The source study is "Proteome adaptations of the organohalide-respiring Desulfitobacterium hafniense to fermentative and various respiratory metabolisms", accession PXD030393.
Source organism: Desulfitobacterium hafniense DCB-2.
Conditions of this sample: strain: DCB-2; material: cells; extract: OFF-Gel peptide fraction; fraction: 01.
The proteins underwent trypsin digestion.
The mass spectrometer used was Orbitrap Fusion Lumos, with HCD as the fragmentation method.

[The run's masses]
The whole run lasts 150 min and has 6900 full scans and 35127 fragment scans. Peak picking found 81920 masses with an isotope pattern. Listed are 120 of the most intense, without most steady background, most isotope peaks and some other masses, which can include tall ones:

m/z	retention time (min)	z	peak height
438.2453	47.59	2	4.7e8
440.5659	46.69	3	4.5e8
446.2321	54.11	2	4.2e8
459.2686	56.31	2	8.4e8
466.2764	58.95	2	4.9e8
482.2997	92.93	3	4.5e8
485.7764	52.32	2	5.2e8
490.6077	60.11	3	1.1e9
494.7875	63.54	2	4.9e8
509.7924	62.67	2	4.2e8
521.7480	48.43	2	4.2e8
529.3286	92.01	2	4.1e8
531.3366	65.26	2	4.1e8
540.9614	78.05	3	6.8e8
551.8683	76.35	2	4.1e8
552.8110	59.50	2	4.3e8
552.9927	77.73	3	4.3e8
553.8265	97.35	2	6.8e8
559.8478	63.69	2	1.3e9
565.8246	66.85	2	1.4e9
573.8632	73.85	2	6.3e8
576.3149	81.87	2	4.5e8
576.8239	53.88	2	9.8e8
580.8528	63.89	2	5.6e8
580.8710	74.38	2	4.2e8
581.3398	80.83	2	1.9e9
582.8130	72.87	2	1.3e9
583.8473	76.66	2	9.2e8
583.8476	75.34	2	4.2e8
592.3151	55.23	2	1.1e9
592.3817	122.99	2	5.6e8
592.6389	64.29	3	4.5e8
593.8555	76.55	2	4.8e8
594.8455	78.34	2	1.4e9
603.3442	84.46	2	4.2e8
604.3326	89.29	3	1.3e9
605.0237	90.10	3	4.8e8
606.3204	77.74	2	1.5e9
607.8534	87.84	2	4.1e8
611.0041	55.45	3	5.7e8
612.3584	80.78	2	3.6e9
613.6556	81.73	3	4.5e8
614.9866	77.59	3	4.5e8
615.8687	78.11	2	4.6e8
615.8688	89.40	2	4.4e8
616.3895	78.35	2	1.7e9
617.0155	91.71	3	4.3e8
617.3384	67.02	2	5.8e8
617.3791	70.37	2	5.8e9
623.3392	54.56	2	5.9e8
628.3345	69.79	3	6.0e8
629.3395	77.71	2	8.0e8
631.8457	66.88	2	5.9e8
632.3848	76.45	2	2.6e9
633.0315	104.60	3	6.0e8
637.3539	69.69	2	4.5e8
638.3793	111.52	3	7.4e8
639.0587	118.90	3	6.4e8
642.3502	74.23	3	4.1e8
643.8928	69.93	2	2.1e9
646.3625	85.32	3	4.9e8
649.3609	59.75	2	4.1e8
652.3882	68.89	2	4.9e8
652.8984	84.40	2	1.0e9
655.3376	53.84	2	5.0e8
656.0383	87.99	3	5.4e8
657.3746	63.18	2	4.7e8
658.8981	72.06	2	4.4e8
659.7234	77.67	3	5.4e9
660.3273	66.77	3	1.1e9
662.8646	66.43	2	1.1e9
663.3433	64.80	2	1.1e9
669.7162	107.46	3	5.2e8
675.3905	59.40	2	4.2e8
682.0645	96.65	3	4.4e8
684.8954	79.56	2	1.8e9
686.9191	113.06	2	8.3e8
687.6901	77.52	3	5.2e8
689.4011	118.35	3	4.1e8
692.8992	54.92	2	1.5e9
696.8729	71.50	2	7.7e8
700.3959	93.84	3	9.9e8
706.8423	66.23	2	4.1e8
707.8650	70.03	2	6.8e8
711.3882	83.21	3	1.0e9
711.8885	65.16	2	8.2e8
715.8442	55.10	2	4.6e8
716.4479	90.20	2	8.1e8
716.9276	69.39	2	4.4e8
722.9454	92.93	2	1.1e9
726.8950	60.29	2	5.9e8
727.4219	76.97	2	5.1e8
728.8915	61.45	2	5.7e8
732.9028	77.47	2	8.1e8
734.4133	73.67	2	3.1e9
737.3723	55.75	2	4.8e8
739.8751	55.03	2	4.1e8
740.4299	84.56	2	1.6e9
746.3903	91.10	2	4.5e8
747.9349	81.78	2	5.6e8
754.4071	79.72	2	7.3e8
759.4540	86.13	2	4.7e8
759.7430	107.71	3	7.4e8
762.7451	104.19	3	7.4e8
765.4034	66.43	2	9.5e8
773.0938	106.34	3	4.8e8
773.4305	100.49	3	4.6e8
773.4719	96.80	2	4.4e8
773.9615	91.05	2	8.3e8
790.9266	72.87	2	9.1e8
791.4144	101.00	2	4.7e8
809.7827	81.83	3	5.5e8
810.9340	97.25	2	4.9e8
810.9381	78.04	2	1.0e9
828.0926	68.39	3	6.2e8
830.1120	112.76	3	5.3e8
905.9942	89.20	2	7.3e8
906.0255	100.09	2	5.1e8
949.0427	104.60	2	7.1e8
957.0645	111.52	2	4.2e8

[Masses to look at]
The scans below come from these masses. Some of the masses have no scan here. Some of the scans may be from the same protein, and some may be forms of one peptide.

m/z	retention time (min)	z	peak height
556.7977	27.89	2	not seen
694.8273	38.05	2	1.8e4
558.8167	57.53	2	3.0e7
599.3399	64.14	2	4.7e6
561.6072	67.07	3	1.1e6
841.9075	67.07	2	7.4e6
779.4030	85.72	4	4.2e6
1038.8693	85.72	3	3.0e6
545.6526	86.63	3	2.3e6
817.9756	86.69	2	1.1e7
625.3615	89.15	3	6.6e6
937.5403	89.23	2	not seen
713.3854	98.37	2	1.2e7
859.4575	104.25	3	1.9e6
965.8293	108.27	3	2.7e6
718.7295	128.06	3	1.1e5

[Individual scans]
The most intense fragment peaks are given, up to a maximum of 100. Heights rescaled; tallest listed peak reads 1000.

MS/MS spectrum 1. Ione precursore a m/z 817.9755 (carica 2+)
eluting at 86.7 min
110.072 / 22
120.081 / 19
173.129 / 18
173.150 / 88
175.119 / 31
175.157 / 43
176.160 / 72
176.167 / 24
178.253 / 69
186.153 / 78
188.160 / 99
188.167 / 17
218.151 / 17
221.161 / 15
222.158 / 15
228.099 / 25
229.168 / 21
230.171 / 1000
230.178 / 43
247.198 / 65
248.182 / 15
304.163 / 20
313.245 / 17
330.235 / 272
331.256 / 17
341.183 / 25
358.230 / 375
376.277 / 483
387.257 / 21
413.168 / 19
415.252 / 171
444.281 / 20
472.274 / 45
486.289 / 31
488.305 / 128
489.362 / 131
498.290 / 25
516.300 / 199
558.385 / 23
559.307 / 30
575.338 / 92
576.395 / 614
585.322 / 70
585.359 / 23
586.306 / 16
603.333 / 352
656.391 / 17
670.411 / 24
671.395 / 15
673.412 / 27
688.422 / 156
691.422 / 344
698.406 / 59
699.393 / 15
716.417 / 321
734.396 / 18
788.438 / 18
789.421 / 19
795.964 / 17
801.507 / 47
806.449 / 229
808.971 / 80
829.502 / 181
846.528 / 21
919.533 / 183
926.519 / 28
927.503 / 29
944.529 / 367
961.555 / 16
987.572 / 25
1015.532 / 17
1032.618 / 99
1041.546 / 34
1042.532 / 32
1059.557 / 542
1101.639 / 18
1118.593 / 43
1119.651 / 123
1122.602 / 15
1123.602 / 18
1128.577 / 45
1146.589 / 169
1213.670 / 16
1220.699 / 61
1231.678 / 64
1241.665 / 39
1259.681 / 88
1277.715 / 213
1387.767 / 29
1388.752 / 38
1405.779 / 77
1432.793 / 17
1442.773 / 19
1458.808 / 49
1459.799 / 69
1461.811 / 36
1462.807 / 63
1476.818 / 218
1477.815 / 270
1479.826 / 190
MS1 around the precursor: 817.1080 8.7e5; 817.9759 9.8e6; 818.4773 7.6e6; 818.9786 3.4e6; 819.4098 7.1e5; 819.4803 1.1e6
Shortlist: {"(+229.16)-QGTSLLDDSLK(+229.16)": "99%"}
Ions assigned: intact tag at 230.171, a1 at 330.235, b1 at 358.230, y1 at 376.277, a2 at 387.257, b2 at 415.252, a3 at 488.305, y2 at 489.362, b3-18 at 498.290, b3 at 516.300, y3-18 at 558.385, a4 at 575.338, y3 at 576.395, b4-18 at 585.322, b4-17 at 586.306, b4 at 603.333, y4-18 at 673.412, a5 at 688.422, y4 at 691.422, b5-18 at 698.406, b5-17 at 699.393, b5 at 716.417, y5-18 at 788.438, y5-17 at 789.421, a6 at 801.507, y5 at 806.449, p-18^2 at 808.971, b6 at 829.502, y6 at 919.533, b7-18 at 926.519, b7-17 at 927.503, b7 at 944.529, y7 at 1032.618, b8-18 at 1041.546, b8-17 at 1042.532, b8 at 1059.557, y8-18 at 1101.639, a9 at 1118.593, y8 at 1119.651, b9-18 at 1128.577, b9 at 1146.589, y9 at 1220.699, a10 at 1231.678, b10-18 at 1241.665, b10 at 1259.681, y10 at 1277.715

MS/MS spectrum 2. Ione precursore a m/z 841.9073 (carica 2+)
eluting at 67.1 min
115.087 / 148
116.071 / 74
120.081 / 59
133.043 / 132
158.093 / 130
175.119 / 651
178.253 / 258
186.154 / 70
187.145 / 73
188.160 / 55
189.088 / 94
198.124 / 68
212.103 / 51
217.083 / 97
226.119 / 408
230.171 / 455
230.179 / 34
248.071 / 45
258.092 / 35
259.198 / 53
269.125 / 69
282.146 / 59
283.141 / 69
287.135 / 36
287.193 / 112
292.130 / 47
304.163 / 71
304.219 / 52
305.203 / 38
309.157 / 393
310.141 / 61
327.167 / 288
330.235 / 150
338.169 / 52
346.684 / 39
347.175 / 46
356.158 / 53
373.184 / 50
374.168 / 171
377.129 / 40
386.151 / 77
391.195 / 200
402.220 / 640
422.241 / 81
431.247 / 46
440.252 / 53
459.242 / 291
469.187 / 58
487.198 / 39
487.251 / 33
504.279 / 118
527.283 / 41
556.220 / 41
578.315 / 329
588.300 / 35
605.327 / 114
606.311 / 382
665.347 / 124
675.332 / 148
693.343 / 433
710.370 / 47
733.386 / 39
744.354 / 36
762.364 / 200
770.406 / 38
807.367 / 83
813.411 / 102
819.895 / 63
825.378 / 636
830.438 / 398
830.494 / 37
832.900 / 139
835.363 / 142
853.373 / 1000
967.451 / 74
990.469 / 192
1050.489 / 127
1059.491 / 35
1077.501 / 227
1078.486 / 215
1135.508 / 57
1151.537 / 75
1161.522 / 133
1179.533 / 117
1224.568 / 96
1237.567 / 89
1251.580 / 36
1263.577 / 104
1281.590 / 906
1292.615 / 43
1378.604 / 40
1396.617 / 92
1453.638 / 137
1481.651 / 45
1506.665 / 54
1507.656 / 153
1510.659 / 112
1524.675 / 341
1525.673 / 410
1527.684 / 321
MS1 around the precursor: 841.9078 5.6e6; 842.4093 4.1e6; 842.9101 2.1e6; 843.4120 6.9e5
Shortlist: {"(+229.16)-GDGFSC(+57.02)PQTISER": "99%"}
Ions assigned: imm F at 120.081, imm C(cam) at 133.043, y1-17 at 158.093, y1 at 175.119, internal-SE-28 at 189.088, internal-PQ-28 at 198.124, internal-SE at 217.083, internal-PQ at 226.119, intact tag at 230.171, internal-SC(+57.02) at 248.071, internal-C(+57.02)P at 258.092, a1 at 259.198, y2-17 at 287.135, b1 at 287.193, internal-GFS at 292.130, y2 at 304.163, internal-PQT-18 at 309.157, internal-PQT at 327.167, y3-18 at 373.184, y3-17 at 374.168, internal-C(+57.02)PQ at 386.151, y3 at 391.195, b2 at 402.220, a3 at 431.247, internal-PQTI at 440.252, b3 at 459.242, internal-C(+57.02)PQT at 487.198, y4-17 at 487.251, y4 at 504.279, internal-PQTIS at 527.283, a4 at 578.315, b4-18 at 588.300, y5 at 605.327, b4 at 606.311, a5 at 665.347, b5-18 at 675.332, b5 at 693.343, y6 at 733.386, y7-17 at 813.411, a6 at 825.378, y7 at 830.438, p-18^2 at 832.900, b6-18 at 835.363, b6 at 853.373, y8 at 990.469, a8 at 1050.489, y9-18 at 1059.491, y9 at 1077.501, b8 at 1078.486, a9 at 1151.537, b9-18 at 1161.522, b9 at 1179.533, y10 at 1224.568, y11-18 at 1263.577, y11 at 1281.590, b10 at 1292.615, y12-18 at 1378.604, y12 at 1396.617

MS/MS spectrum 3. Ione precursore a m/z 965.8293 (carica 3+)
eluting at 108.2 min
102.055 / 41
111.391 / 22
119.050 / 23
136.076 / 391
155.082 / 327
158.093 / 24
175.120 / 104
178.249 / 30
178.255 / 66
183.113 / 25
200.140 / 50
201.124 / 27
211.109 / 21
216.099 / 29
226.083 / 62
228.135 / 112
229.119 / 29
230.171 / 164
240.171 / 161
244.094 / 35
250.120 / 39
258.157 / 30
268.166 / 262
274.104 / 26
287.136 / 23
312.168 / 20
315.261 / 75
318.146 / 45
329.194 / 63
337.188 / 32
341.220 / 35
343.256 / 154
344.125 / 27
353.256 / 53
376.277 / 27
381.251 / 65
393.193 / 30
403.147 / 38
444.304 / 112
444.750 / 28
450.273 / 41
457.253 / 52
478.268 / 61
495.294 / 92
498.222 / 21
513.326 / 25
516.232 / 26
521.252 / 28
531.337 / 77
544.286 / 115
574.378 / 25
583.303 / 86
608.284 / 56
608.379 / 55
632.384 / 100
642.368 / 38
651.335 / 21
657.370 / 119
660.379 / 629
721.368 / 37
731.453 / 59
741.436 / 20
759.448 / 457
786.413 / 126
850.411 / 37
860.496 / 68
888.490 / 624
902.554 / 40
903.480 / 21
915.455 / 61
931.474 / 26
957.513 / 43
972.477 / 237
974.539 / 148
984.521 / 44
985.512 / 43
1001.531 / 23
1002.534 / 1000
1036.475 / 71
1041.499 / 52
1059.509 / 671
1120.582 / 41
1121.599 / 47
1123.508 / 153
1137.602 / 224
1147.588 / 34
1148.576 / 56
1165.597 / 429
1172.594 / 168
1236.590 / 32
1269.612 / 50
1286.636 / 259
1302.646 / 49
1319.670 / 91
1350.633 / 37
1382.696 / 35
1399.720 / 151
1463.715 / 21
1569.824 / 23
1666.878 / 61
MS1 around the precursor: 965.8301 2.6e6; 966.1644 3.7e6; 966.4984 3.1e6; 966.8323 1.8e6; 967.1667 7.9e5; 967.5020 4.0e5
Shortlist: {"(+229.16)-ITSEVENYPGILNISGEELSQAM(+15.99)R": "99%"}
Ions assigned: imm E at 102.055, imm Y at 136.076, internal-PG at 155.082, y1-17 at 158.093, y1 at 175.120, internal-IS-18 at 183.113, internal-LN-28 at 200.140, internal-IS at 201.124, internal-EV-18 at 211.109, internal-SQ at 216.099, internal-EN-18 at 226.083, internal-LN at 228.135, internal-EV at 229.119, intact tag at 230.171, internal-EN at 244.094, y2-64 at 258.157, internal-PGI at 268.166, internal-SGE at 274.104, internal-SQA at 287.136, a1 at 315.261, internal-YPG at 318.146, y3-64 at 329.194, internal-ILN at 341.220, b1 at 343.256, internal-PGIL at 381.251, y3 at 393.193, internal-SGEE at 403.147, b2 at 444.304, y4-64 at 457.253, internal-PGILN at 495.294, b3-18 at 513.326, y4 at 521.252, b3 at 531.337, y5-64 at 544.286, y5 at 608.284, internal-PGILNI at 608.379, a4 at 632.384, b4-18 at 642.368, y6-64 at 657.370, b4 at 660.379, y6 at 721.368, a5 at 731.453, b5-18 at 741.436, b5 at 759.448, y7-64 at 786.413, y7 at 850.411, a6 at 860.496, b6 at 888.490, y8-64 at 915.455, y9-64 at 972.477, a7 at 974.539, b7-18 at 984.521, b7-17 at 985.512, b7 at 1002.534, y9 at 1036.475, y10-64 at 1059.509, y10 at 1123.508, a8 at 1137.602, b8-18 at 1147.588, b8-17 at 1148.576, b8 at 1165.597, y11-64 at 1172.594, y11 at 1236.590, y12-64 at 1286.636, b10-17 at 1302.646, b10 at 1319.670, y12 at 1350.633, y13-64 at 1399.720, y13 at 1463.715, y15-64 at 1569.824, y16-64 at 1666.878

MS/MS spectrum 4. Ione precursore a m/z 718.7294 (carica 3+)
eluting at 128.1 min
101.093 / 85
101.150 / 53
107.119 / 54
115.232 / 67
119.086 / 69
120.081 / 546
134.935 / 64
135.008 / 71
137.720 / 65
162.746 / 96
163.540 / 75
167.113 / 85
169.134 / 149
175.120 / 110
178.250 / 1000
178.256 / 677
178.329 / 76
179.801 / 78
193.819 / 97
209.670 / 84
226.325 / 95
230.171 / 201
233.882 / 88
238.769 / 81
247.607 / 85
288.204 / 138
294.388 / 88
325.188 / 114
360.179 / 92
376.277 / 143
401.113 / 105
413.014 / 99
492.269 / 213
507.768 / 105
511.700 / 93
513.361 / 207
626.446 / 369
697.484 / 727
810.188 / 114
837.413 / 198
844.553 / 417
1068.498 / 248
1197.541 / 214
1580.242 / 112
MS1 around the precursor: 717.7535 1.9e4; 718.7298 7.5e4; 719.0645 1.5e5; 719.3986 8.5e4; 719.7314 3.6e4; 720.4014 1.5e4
Shortlist: {"(+229.16)-IGLLAFLEGSSGFSEELR": "99%"}
Ions assigned: imm F at 120.081, y1 at 175.120, intact tag at 230.171, y2 at 288.204, b3 at 513.361, b4 at 626.446, b5 at 697.484, y7 at 837.413, b6 at 844.553, y10 at 1068.498, y11 at 1197.541

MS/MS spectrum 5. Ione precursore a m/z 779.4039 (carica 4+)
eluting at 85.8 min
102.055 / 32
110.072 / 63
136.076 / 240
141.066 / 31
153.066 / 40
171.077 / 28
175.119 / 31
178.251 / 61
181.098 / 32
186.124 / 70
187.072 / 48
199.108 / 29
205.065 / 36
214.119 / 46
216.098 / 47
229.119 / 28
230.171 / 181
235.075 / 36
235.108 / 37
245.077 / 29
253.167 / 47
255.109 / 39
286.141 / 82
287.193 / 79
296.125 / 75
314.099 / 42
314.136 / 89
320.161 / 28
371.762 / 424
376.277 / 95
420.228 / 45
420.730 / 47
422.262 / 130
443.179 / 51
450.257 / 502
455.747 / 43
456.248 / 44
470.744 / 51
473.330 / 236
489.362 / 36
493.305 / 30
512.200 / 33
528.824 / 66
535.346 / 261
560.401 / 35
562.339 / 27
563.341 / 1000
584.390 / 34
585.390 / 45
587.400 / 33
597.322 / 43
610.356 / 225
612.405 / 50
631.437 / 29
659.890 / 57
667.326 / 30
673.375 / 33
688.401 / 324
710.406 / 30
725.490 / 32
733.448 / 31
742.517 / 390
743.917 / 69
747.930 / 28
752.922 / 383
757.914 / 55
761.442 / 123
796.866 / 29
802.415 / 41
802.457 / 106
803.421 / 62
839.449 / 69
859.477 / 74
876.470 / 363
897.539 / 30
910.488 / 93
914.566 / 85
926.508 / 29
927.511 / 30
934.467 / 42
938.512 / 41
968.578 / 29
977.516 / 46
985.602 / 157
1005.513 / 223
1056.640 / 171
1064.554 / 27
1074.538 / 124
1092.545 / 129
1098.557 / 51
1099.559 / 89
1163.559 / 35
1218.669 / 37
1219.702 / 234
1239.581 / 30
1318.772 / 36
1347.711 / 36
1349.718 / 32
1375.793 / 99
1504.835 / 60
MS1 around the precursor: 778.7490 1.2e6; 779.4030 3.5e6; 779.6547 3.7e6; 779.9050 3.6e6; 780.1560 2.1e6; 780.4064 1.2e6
Shortlist: {"(+229.16)-GYIPTDESM(+15.99)GTNVEGVYAAGDIRPK(+229.16)": "99%"}
Ions assigned: imm E at 102.055, imm Y at 136.076, internal-PT-18 at 181.098, internal-NV-28 at 186.124, internal-EG at 187.072, internal-PT at 199.108, internal-M(+15.99)G at 205.065, internal-NV at 214.119, internal-TN at 216.098, internal-VE at 229.119, intact tag at 230.171, internal-SM(+15.99) at 235.075, internal-YA at 235.108, internal-DE at 245.077, internal-VEG at 286.141, b1 at 287.193, internal-PTD-18 at 296.125, internal-PTD at 314.136, internal-GVY at 320.161, y4^2 at 371.762, y1 at 376.277, a2 at 422.262, internal-PTDE at 443.179, b2 at 450.257, y2 at 473.330, y7^2 at 493.305, y8^2 at 528.824, a3 at 535.346, b3 at 563.341, y9^2 at 610.356, y3-17 at 612.405, y10^2 at 659.890, y11^2 at 688.401, y4-17 at 725.490, a5 at 733.448, y4 at 742.517, y12-18^2 at 743.917, y12^2 at 752.922, b5 at 761.442, y13^2 at 802.457, y14^2 at 859.477, b6 at 876.470, y6-17 at 897.539, y6 at 914.566, y16^2 at 938.512, y7-17 at 968.578, a7 at 977.516, y7 at 985.602, b7 at 1005.513, y8 at 1056.640, a8 at 1064.554, b8-18 at 1074.538, b8 at 1092.545, y9 at 1219.702, b9 at 1239.581, y10 at 1318.772, y11 at 1375.793, y12 at 1504.835

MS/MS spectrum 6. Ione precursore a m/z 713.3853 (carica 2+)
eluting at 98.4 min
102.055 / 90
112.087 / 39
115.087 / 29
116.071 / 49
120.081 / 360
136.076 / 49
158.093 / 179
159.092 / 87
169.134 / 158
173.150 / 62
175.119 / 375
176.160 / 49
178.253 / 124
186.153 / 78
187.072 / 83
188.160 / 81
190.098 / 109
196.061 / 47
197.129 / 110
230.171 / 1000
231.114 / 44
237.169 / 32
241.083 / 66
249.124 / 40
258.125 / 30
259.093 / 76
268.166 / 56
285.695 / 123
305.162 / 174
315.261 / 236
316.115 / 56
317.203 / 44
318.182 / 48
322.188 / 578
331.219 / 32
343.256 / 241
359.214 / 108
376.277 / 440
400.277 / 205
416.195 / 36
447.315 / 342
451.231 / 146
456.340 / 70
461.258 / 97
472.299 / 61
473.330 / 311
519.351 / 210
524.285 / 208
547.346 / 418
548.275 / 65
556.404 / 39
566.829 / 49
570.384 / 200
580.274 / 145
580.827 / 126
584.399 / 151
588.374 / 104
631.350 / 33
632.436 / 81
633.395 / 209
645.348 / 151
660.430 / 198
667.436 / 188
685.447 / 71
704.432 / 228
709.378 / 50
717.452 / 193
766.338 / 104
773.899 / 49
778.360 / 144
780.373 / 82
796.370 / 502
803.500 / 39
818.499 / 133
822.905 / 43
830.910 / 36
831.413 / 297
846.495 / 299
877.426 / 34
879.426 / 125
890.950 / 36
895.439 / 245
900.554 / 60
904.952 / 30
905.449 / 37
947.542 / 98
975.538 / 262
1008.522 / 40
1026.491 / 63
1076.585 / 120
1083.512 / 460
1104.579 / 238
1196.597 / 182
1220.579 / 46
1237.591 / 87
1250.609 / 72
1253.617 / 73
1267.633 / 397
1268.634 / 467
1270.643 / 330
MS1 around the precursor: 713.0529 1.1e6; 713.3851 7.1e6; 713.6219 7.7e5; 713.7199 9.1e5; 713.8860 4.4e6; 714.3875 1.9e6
Shortlist: {"(+229.16)-LGFIGEEEFR": "99%"}
Ions assigned: imm E at 102.055, imm R-17 at 112.087, imm F at 120.081, y1-17 at 158.093, y1 at 175.119, intact tag at 230.171, y2-17 at 305.162, a1 at 315.261, internal-GEE at 316.115, internal-GFI at 318.182, y2 at 322.188, b1 at 343.256, b2 at 400.277, y3 at 451.231, a3 at 519.351, b3 at 547.346, y4 at 580.274, a4 at 632.436, b4 at 660.430, b5 at 717.452, y6 at 766.338, a6 at 818.499, b6 at 846.495, y7 at 879.426, a7 at 947.542, b7 at 975.538, y8 at 1026.491, a8 at 1076.585, y9 at 1083.512, b8 at 1104.579

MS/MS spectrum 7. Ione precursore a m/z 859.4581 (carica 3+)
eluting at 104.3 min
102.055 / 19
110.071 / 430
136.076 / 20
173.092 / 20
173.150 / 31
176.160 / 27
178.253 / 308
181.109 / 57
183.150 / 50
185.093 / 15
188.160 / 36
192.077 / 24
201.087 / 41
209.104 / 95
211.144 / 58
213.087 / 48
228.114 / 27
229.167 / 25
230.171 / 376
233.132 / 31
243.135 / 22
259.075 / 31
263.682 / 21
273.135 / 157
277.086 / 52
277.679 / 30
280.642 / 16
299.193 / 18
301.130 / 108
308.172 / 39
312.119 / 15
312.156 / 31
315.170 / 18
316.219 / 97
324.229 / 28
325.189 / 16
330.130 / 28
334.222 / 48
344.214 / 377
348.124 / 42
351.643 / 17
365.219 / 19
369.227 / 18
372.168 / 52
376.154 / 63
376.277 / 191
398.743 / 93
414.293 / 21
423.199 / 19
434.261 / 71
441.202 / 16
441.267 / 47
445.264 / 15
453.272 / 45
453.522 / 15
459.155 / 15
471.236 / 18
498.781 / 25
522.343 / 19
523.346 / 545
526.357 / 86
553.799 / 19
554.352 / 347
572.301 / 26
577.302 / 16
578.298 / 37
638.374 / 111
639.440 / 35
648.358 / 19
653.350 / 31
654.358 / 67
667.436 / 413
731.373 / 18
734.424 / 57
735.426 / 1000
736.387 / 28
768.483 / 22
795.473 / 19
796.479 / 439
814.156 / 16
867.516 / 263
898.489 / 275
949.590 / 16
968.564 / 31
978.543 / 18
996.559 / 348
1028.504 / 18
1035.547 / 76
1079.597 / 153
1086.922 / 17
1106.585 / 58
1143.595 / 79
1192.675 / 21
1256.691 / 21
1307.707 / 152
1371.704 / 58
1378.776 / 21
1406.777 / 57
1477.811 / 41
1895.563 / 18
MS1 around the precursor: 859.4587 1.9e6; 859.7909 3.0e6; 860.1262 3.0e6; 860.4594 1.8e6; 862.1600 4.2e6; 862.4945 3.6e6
Shortlist: {"(+229.16)-NPLIEAEM(+15.99)IDVAHYPDFK(+229.16)": "99%"}
Ions assigned: imm E at 102.055, imm H at 110.071, imm Y at 136.076, internal-EA-28 at 173.092, internal-AH-28 at 181.109, internal-PL-28 at 183.150, internal-PD-28 at 185.093, internal-EA at 201.087, internal-AH at 209.104, internal-PL at 211.144, internal-PD at 213.087, intact tag at 230.171, internal-IE at 243.135, internal-EM(+15.99)-18 at 259.075, internal-HY-28 at 273.135, internal-EM(+15.99) at 277.086, internal-HY at 301.130, internal-VAH at 308.172, internal-EAE-18 at 312.119, a1 at 316.219, internal-PLI at 324.229, internal-EAE at 330.130, b1 at 344.214, internal-AEM(+15.99) at 348.124, internal-AHY at 372.168, internal-M(+15.99)ID at 376.154, y1 at 376.277, internal-DVAH at 423.199, b2 at 441.267, internal-PLIE at 453.272, internal-VAHY at 471.236, y2 at 523.346, a3 at 526.357, y7^2 at 553.799, b3 at 554.352, y3 at 638.374, a4 at 639.440, internal-PLIEAE at 653.350, b4 at 667.436, y4 at 735.426, a5 at 768.483, b5 at 796.479, b6 at 867.516, y5 at 898.489, a7 at 968.564, b7-18 at 978.543, b7 at 996.559, y6 at 1035.547, b8-64 at 1079.597, y7 at 1106.585, b8 at 1143.595, b9-64 at 1192.675, b10-64 at 1307.707, b10 at 1371.704, b11-64 at 1406.777, b12-64 at 1477.811

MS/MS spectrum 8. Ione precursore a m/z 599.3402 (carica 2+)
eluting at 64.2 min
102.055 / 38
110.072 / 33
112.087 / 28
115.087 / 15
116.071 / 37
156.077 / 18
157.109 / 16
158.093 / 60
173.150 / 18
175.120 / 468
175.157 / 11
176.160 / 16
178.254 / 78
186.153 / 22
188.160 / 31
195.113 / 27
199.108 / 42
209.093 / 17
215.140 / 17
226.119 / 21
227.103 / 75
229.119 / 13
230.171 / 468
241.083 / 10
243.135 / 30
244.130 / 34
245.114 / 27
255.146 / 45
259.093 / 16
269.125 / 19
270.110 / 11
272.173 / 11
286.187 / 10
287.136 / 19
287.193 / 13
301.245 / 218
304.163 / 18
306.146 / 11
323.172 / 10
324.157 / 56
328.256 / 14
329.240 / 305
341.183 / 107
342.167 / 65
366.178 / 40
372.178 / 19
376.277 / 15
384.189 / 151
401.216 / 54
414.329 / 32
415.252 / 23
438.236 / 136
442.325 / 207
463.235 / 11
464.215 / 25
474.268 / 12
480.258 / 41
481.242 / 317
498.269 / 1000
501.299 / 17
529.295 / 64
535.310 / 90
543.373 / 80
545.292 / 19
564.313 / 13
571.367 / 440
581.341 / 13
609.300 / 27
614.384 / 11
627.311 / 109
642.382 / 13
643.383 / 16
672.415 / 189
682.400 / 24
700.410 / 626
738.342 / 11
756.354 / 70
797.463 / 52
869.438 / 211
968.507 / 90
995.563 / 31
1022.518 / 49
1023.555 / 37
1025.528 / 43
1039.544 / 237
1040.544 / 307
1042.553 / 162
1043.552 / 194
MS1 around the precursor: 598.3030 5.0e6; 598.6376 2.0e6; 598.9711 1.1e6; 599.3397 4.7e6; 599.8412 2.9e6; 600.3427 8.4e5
Shortlist: {"(+229.16)-VIEEPPER": "99%"}
Ions assigned: imm E at 102.055, imm R-17 at 112.087, y1-18 at 157.109, y1-17 at 158.093, y1 at 175.120, internal-PP at 195.113, internal-EP-28 at 199.108, internal-EP-18 at 209.093, internal-IE-28 at 215.140, internal-EP at 227.103, intact tag at 230.171, internal-EE-18 at 241.083, internal-IE at 243.135, internal-EE at 259.093, y2-17 at 287.136, a1 at 301.245, y2 at 304.163, internal-EPP-18 at 306.146, internal-EPP at 324.157, b1 at 329.240, internal-IEE at 372.178, y3-17 at 384.189, y3 at 401.216, a2 at 414.329, b2 at 442.325, y4-18 at 480.258, y4-17 at 481.242, y4 at 498.269, a3 at 543.373, b3 at 571.367, y5-18 at 609.300, y5 at 627.311, a4 at 672.415, b4-18 at 682.400, b4 at 700.410, y6-18 at 738.342, y6 at 756.354, b5 at 797.463, y7 at 869.438, a7 at 995.563, b7 at 1023.555

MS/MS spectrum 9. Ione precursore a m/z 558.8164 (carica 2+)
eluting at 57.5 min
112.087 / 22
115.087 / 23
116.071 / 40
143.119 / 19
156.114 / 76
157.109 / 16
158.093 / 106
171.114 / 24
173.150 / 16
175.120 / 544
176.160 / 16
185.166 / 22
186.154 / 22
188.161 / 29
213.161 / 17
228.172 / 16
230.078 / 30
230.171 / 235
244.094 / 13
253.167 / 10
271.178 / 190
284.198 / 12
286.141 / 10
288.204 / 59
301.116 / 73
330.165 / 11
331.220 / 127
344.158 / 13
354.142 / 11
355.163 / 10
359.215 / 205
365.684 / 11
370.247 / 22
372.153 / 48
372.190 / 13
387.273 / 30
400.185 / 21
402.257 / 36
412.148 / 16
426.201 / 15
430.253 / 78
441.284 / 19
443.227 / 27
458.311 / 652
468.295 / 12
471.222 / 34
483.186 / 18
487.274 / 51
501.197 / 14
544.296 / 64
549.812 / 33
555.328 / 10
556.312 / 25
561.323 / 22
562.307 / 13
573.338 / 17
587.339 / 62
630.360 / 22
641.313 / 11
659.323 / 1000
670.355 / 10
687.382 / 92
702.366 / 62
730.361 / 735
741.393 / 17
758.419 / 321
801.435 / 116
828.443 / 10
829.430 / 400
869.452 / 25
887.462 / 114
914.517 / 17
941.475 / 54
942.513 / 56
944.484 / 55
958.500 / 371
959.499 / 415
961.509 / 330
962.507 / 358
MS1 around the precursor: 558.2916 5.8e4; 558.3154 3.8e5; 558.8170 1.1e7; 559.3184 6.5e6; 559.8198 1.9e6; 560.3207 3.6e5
Shortlist: {"(+229.16)-EAGGDAVLR": "99%"}
Ions assigned: imm R-17 at 112.087, internal-AV-28 at 143.119, y1-18 at 157.109, y1-17 at 158.093, internal-AV at 171.114, y1 at 175.120, internal-VL-28 at 185.166, internal-VL at 213.161, internal-GGD at 230.078, intact tag at 230.171, internal-GDA at 244.094, y2-17 at 271.178, internal-AVL at 284.198, internal-DAV at 286.141, y2 at 288.204, internal-AGGD at 301.116, a1 at 331.220, b1 at 359.215, y3-17 at 370.247, y3 at 387.273, a2 at 402.257, b2 at 430.253, y4-17 at 441.284, y4 at 458.311, b3 at 487.274, b4 at 544.296, p-18^2 at 549.812, y5-18 at 555.328, y5-17 at 556.312, y5 at 573.338, y6 at 630.360, b5-18 at 641.313, b5 at 659.323, y7-17 at 670.355, y7 at 687.382, a6 at 702.366, b6 at 730.361, y8-17 at 741.393, y8 at 758.419, a7 at 801.435, b7 at 829.430, a8 at 914.517, b8 at 942.513

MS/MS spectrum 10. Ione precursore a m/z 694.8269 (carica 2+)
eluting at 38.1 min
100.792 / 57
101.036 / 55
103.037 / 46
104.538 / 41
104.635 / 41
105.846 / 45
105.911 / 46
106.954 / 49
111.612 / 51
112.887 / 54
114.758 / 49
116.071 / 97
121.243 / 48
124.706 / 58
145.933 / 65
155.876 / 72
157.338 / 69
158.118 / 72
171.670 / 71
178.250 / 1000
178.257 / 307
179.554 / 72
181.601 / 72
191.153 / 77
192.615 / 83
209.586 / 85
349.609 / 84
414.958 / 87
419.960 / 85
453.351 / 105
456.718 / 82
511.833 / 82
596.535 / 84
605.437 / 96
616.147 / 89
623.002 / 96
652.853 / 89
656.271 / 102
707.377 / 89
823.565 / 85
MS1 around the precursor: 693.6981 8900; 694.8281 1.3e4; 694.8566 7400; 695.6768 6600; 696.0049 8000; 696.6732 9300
Shortlist: no confident match

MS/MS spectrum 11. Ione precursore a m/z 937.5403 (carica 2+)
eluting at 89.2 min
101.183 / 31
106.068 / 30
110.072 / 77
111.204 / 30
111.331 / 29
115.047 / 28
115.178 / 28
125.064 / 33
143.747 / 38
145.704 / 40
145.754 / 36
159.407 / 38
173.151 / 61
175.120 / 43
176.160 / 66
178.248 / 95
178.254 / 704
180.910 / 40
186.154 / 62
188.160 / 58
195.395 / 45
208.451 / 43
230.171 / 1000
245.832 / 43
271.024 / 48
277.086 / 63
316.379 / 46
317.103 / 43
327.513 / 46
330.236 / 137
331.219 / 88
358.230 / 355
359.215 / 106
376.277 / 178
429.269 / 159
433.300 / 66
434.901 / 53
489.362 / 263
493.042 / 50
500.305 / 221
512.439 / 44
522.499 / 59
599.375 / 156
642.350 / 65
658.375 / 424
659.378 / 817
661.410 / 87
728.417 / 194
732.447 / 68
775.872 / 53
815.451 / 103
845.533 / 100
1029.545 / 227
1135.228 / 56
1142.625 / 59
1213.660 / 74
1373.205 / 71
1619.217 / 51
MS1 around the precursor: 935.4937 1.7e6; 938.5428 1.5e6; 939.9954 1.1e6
Shortlist: {"(+229.16)-QAAVESVDLAGDIK(+229.16)": "99%"}
Ions assigned: intact tag at 230.171, a1 at 330.236, b1 at 358.230, y1 at 376.277, b2 at 429.269, y2 at 489.362, b3 at 500.305, b4 at 599.375, y4 at 661.410, b5 at 728.417, y5 at 732.447, b6 at 815.451, y6 at 845.533, b8 at 1029.545, b9 at 1142.625, b10 at 1213.660

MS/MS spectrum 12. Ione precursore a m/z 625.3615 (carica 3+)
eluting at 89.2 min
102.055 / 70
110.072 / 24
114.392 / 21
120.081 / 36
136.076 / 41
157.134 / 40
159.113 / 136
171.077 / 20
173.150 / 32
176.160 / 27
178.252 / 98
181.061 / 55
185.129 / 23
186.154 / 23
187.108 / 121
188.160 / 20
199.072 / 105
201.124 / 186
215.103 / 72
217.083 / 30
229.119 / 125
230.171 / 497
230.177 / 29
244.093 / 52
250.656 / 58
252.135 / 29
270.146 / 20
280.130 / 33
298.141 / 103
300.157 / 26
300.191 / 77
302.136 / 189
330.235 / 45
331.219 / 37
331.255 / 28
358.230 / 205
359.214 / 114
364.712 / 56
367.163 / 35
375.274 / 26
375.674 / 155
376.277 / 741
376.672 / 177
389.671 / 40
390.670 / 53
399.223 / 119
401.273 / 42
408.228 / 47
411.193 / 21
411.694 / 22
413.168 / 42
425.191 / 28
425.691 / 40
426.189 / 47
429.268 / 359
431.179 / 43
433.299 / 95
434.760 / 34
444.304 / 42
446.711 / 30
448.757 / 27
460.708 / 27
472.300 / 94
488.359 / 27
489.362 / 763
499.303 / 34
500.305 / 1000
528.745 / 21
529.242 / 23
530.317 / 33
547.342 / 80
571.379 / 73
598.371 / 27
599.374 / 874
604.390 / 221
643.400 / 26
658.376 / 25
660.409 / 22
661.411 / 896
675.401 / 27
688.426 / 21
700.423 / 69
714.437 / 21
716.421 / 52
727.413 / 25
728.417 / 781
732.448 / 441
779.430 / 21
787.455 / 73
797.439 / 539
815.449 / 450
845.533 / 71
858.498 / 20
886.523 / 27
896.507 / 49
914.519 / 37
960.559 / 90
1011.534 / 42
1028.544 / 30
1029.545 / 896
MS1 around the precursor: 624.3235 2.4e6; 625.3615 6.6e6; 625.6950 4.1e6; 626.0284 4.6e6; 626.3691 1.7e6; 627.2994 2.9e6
The same neutral mass as scan 11, at another charge and at about the same time. Recurring here: scan 11's b5, b6, b8, y1, y2, y4, y5 and y6.
Shortlist: {"(+229.16)-QAAVESVDLAGDIK(+229.16)": "99%"}
Ions assigned: imm E at 102.055, internal-LA-28 at 157.134, internal-SV-28 at 159.113, internal-LA at 185.129, internal-SV at 187.108, internal-ES-18 at 199.072, internal-VE-28 at 201.124, internal-VD at 215.103, internal-ES at 217.083, internal-VE at 229.119, intact tag at 230.171, internal-AGD at 244.093, internal-AVE at 300.157, internal-SVD at 302.136, a1 at 330.235, b1 at 358.230, y1 at 376.277, internal-VDLA at 399.223, a2 at 401.273, b2 at 429.268, internal-ESVD at 431.179, y2 at 489.362, b3 at 500.305, y8^2 at 530.317, a4 at 571.379, b4 at 599.374, y3 at 604.390, y4-18 at 643.400, y4 at 661.411, a5 at 700.423, y5-18 at 714.437, b5 at 728.417, y5 at 732.448, a6 at 787.455, b6-18 at 797.439, b6 at 815.449, y6 at 845.533, a7 at 886.523, b7-18 at 896.507, b7 at 914.519, y7 at 960.559, b8-18 at 1011.534, b8 at 1029.545

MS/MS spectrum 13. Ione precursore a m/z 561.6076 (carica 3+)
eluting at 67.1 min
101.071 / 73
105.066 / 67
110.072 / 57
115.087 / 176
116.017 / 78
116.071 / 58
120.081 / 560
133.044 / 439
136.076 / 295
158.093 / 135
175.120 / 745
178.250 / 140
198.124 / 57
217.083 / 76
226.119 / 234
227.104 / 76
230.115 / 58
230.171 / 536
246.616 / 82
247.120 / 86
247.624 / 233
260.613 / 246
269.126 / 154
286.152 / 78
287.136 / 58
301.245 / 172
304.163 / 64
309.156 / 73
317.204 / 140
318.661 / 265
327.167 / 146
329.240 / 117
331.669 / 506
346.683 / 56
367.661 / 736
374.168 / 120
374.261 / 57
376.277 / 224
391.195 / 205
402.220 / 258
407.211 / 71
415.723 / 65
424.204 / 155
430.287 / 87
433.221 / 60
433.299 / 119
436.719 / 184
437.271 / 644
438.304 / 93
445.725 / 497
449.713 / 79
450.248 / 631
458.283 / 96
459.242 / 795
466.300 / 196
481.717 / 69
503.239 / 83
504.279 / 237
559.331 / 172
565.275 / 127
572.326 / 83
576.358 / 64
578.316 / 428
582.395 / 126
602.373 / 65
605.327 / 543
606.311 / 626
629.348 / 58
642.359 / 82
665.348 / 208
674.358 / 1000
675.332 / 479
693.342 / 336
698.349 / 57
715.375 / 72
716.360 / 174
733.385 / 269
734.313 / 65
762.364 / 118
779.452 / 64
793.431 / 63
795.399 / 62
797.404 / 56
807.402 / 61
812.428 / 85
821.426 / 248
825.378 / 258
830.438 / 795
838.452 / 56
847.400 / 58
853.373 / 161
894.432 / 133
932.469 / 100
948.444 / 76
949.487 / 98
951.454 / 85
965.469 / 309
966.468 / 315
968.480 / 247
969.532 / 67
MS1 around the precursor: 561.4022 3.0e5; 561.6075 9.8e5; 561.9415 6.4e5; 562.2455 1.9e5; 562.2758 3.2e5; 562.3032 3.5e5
Same neutral mass as scan 2, at another charge and at about the same time. The peaks in common include scan 2's b6, y1, y2, y3, y4, y5, y6 and y7.
Shortlist: {"(+229.16)-GDGFSC(+57.02)PQTISER": "99%"}
Ions assigned: imm Q at 101.071, imm F at 120.081, imm C(cam) at 133.044, y1-17 at 158.093, y1 at 175.120, intact tag at 230.171, y2-18 at 286.152, y2-17 at 287.136, y2 at 304.163, internal-PQT-18 at 309.156, internal-PQT at 327.167, y3-17 at 374.168, y3 at 391.195, b2 at 402.220, y7-17^2 at 407.211, y7^2 at 415.723, b3 at 459.242, y4 at 504.279, a4 at 578.316, y5 at 605.327, b4 at 606.311, a5 at 665.348, b5-18 at 675.332, b5 at 693.342, y6-18 at 715.375, y6-17 at 716.360, y6 at 733.385, y7-18 at 812.428, a6 at 825.378, y7 at 830.438, b6 at 853.373

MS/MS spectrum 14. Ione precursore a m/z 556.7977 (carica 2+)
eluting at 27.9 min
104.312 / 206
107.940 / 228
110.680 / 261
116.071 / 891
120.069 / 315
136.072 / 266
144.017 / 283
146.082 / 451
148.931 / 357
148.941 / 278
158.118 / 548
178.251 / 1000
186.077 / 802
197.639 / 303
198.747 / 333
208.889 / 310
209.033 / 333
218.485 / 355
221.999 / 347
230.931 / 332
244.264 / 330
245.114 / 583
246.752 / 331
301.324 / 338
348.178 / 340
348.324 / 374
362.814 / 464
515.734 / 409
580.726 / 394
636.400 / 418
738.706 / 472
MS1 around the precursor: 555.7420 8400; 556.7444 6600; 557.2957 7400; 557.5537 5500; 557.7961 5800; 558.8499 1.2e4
Shortlist: unidentified

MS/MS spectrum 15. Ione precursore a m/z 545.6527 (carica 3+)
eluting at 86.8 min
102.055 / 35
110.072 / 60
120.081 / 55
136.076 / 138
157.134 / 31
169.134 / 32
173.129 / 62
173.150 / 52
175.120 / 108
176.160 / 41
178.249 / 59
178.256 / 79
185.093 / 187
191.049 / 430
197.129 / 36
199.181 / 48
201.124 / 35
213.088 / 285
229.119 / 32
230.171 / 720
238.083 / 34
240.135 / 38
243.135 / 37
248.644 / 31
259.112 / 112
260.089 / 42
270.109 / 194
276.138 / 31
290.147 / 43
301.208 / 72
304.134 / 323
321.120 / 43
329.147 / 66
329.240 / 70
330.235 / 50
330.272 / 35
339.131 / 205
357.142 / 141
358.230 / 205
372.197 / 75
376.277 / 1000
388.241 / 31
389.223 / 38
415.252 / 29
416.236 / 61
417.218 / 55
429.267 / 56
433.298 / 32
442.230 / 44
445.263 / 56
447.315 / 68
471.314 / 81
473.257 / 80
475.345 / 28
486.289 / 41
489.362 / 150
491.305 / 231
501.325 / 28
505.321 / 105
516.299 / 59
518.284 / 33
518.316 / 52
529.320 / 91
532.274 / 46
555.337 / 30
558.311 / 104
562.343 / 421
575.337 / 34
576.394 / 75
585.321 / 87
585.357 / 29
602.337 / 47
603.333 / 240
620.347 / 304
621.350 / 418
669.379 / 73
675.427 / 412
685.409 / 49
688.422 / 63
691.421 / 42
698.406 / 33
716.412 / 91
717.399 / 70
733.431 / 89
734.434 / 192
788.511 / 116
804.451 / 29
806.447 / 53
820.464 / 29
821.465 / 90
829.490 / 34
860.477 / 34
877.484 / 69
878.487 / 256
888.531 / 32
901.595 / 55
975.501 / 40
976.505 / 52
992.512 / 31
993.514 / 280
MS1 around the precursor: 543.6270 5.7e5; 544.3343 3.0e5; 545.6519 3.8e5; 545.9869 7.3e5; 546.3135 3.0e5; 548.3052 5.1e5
The same neutral mass as scan 1, in a different charge state and at about the same time. The peaks in common include that scan's b3, b4, b5, y1, y2, y3, y4 and y5.
Shortlist: {"(+229.16)-QGTSLLDDSLK(+229.16)": "99%"}
Ions assigned: intact tag at 230.171, a1 at 330.235, b1 at 358.230, y1 at 376.277, b2 at 415.252, y2 at 489.362, b3 at 516.299, a4 at 575.337, y3 at 576.394, b4-18 at 585.321, y9-17^2 at 602.337, b4 at 603.333, a5 at 688.422, y4 at 691.421, b5-18 at 698.406, b5 at 716.412, y5 at 806.447

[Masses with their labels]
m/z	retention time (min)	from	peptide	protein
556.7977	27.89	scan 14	unknown	-
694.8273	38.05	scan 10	unknown	-
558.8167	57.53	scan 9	(+229.16)-EAGGDAVLR	Alkyl hydroperoxide reductase F subunit (B8FTZ5)
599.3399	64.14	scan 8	(+229.16)-VIEEPPER	DNA-directed DNA polymerase (B8FY25)
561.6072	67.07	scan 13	(+229.16)-GDGFSC(+57.02)PQTISER	Alkyl hydroperoxide reductase F subunit (B8FTZ5)
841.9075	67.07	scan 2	(+229.16)-GDGFSC(+57.02)PQTISER	Alkyl hydroperoxide reductase F subunit (B8FTZ5)
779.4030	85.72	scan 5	(+229.16)-GYIPTDESM(+15.99)GTNVEGVYAAGDIRPK(+229.16)	Alkyl hydroperoxide reductase F subunit (B8FTZ5)
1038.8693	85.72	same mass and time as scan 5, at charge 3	(+229.16)-GYIPTDESM(+15.99)GTNVEGVYAAGDIRPK(+229.16)	Alkyl hydroperoxide reductase F subunit (B8FTZ5)
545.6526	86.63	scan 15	(+229.16)-QGTSLLDDSLK(+229.16)	Alkyl hydroperoxide reductase F subunit (B8FTZ5)
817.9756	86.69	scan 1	(+229.16)-QGTSLLDDSLK(+229.16)	Alkyl hydroperoxide reductase F subunit (B8FTZ5)
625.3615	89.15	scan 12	(+229.16)-QAAVESVDLAGDIK(+229.16)	Alkyl hydroperoxide reductase F subunit (B8FTZ5)
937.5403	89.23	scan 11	(+229.16)-QAAVESVDLAGDIK(+229.16)	Alkyl hydroperoxide reductase F subunit (B8FTZ5)
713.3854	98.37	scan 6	(+229.16)-LGFIGEEEFR	Alkyl hydroperoxide reductase F subunit (B8FTZ5)
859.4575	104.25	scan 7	(+229.16)-NPLIEAEM(+15.99)IDVAHYPDFK(+229.16)	Alkyl hydroperoxide reductase F subunit (B8FTZ5)
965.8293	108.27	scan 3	(+229.16)-ITSEVENYPGILNISGEELSQAM(+15.99)R	Alkyl hydroperoxide reductase F subunit (B8FTZ5)
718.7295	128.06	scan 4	(+229.16)-IGLLAFLEGSSGFSEELR	Alkyl hydroperoxide reductase F subunit (B8FTZ5)

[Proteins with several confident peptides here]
- Scans 1, 2, 3, 4, 5, 6, 7, 9, 11, 12, 13 and 15: 9 peptides of Alkyl hydroperoxide reductase F subunit (Dhaf_0477, B8FTZ5). These scans cover residues 44-67, 79-92, 117-126, 175-187, 204-212, 261-285, 343-353, 367-384 and 504-521 of its 555 residues.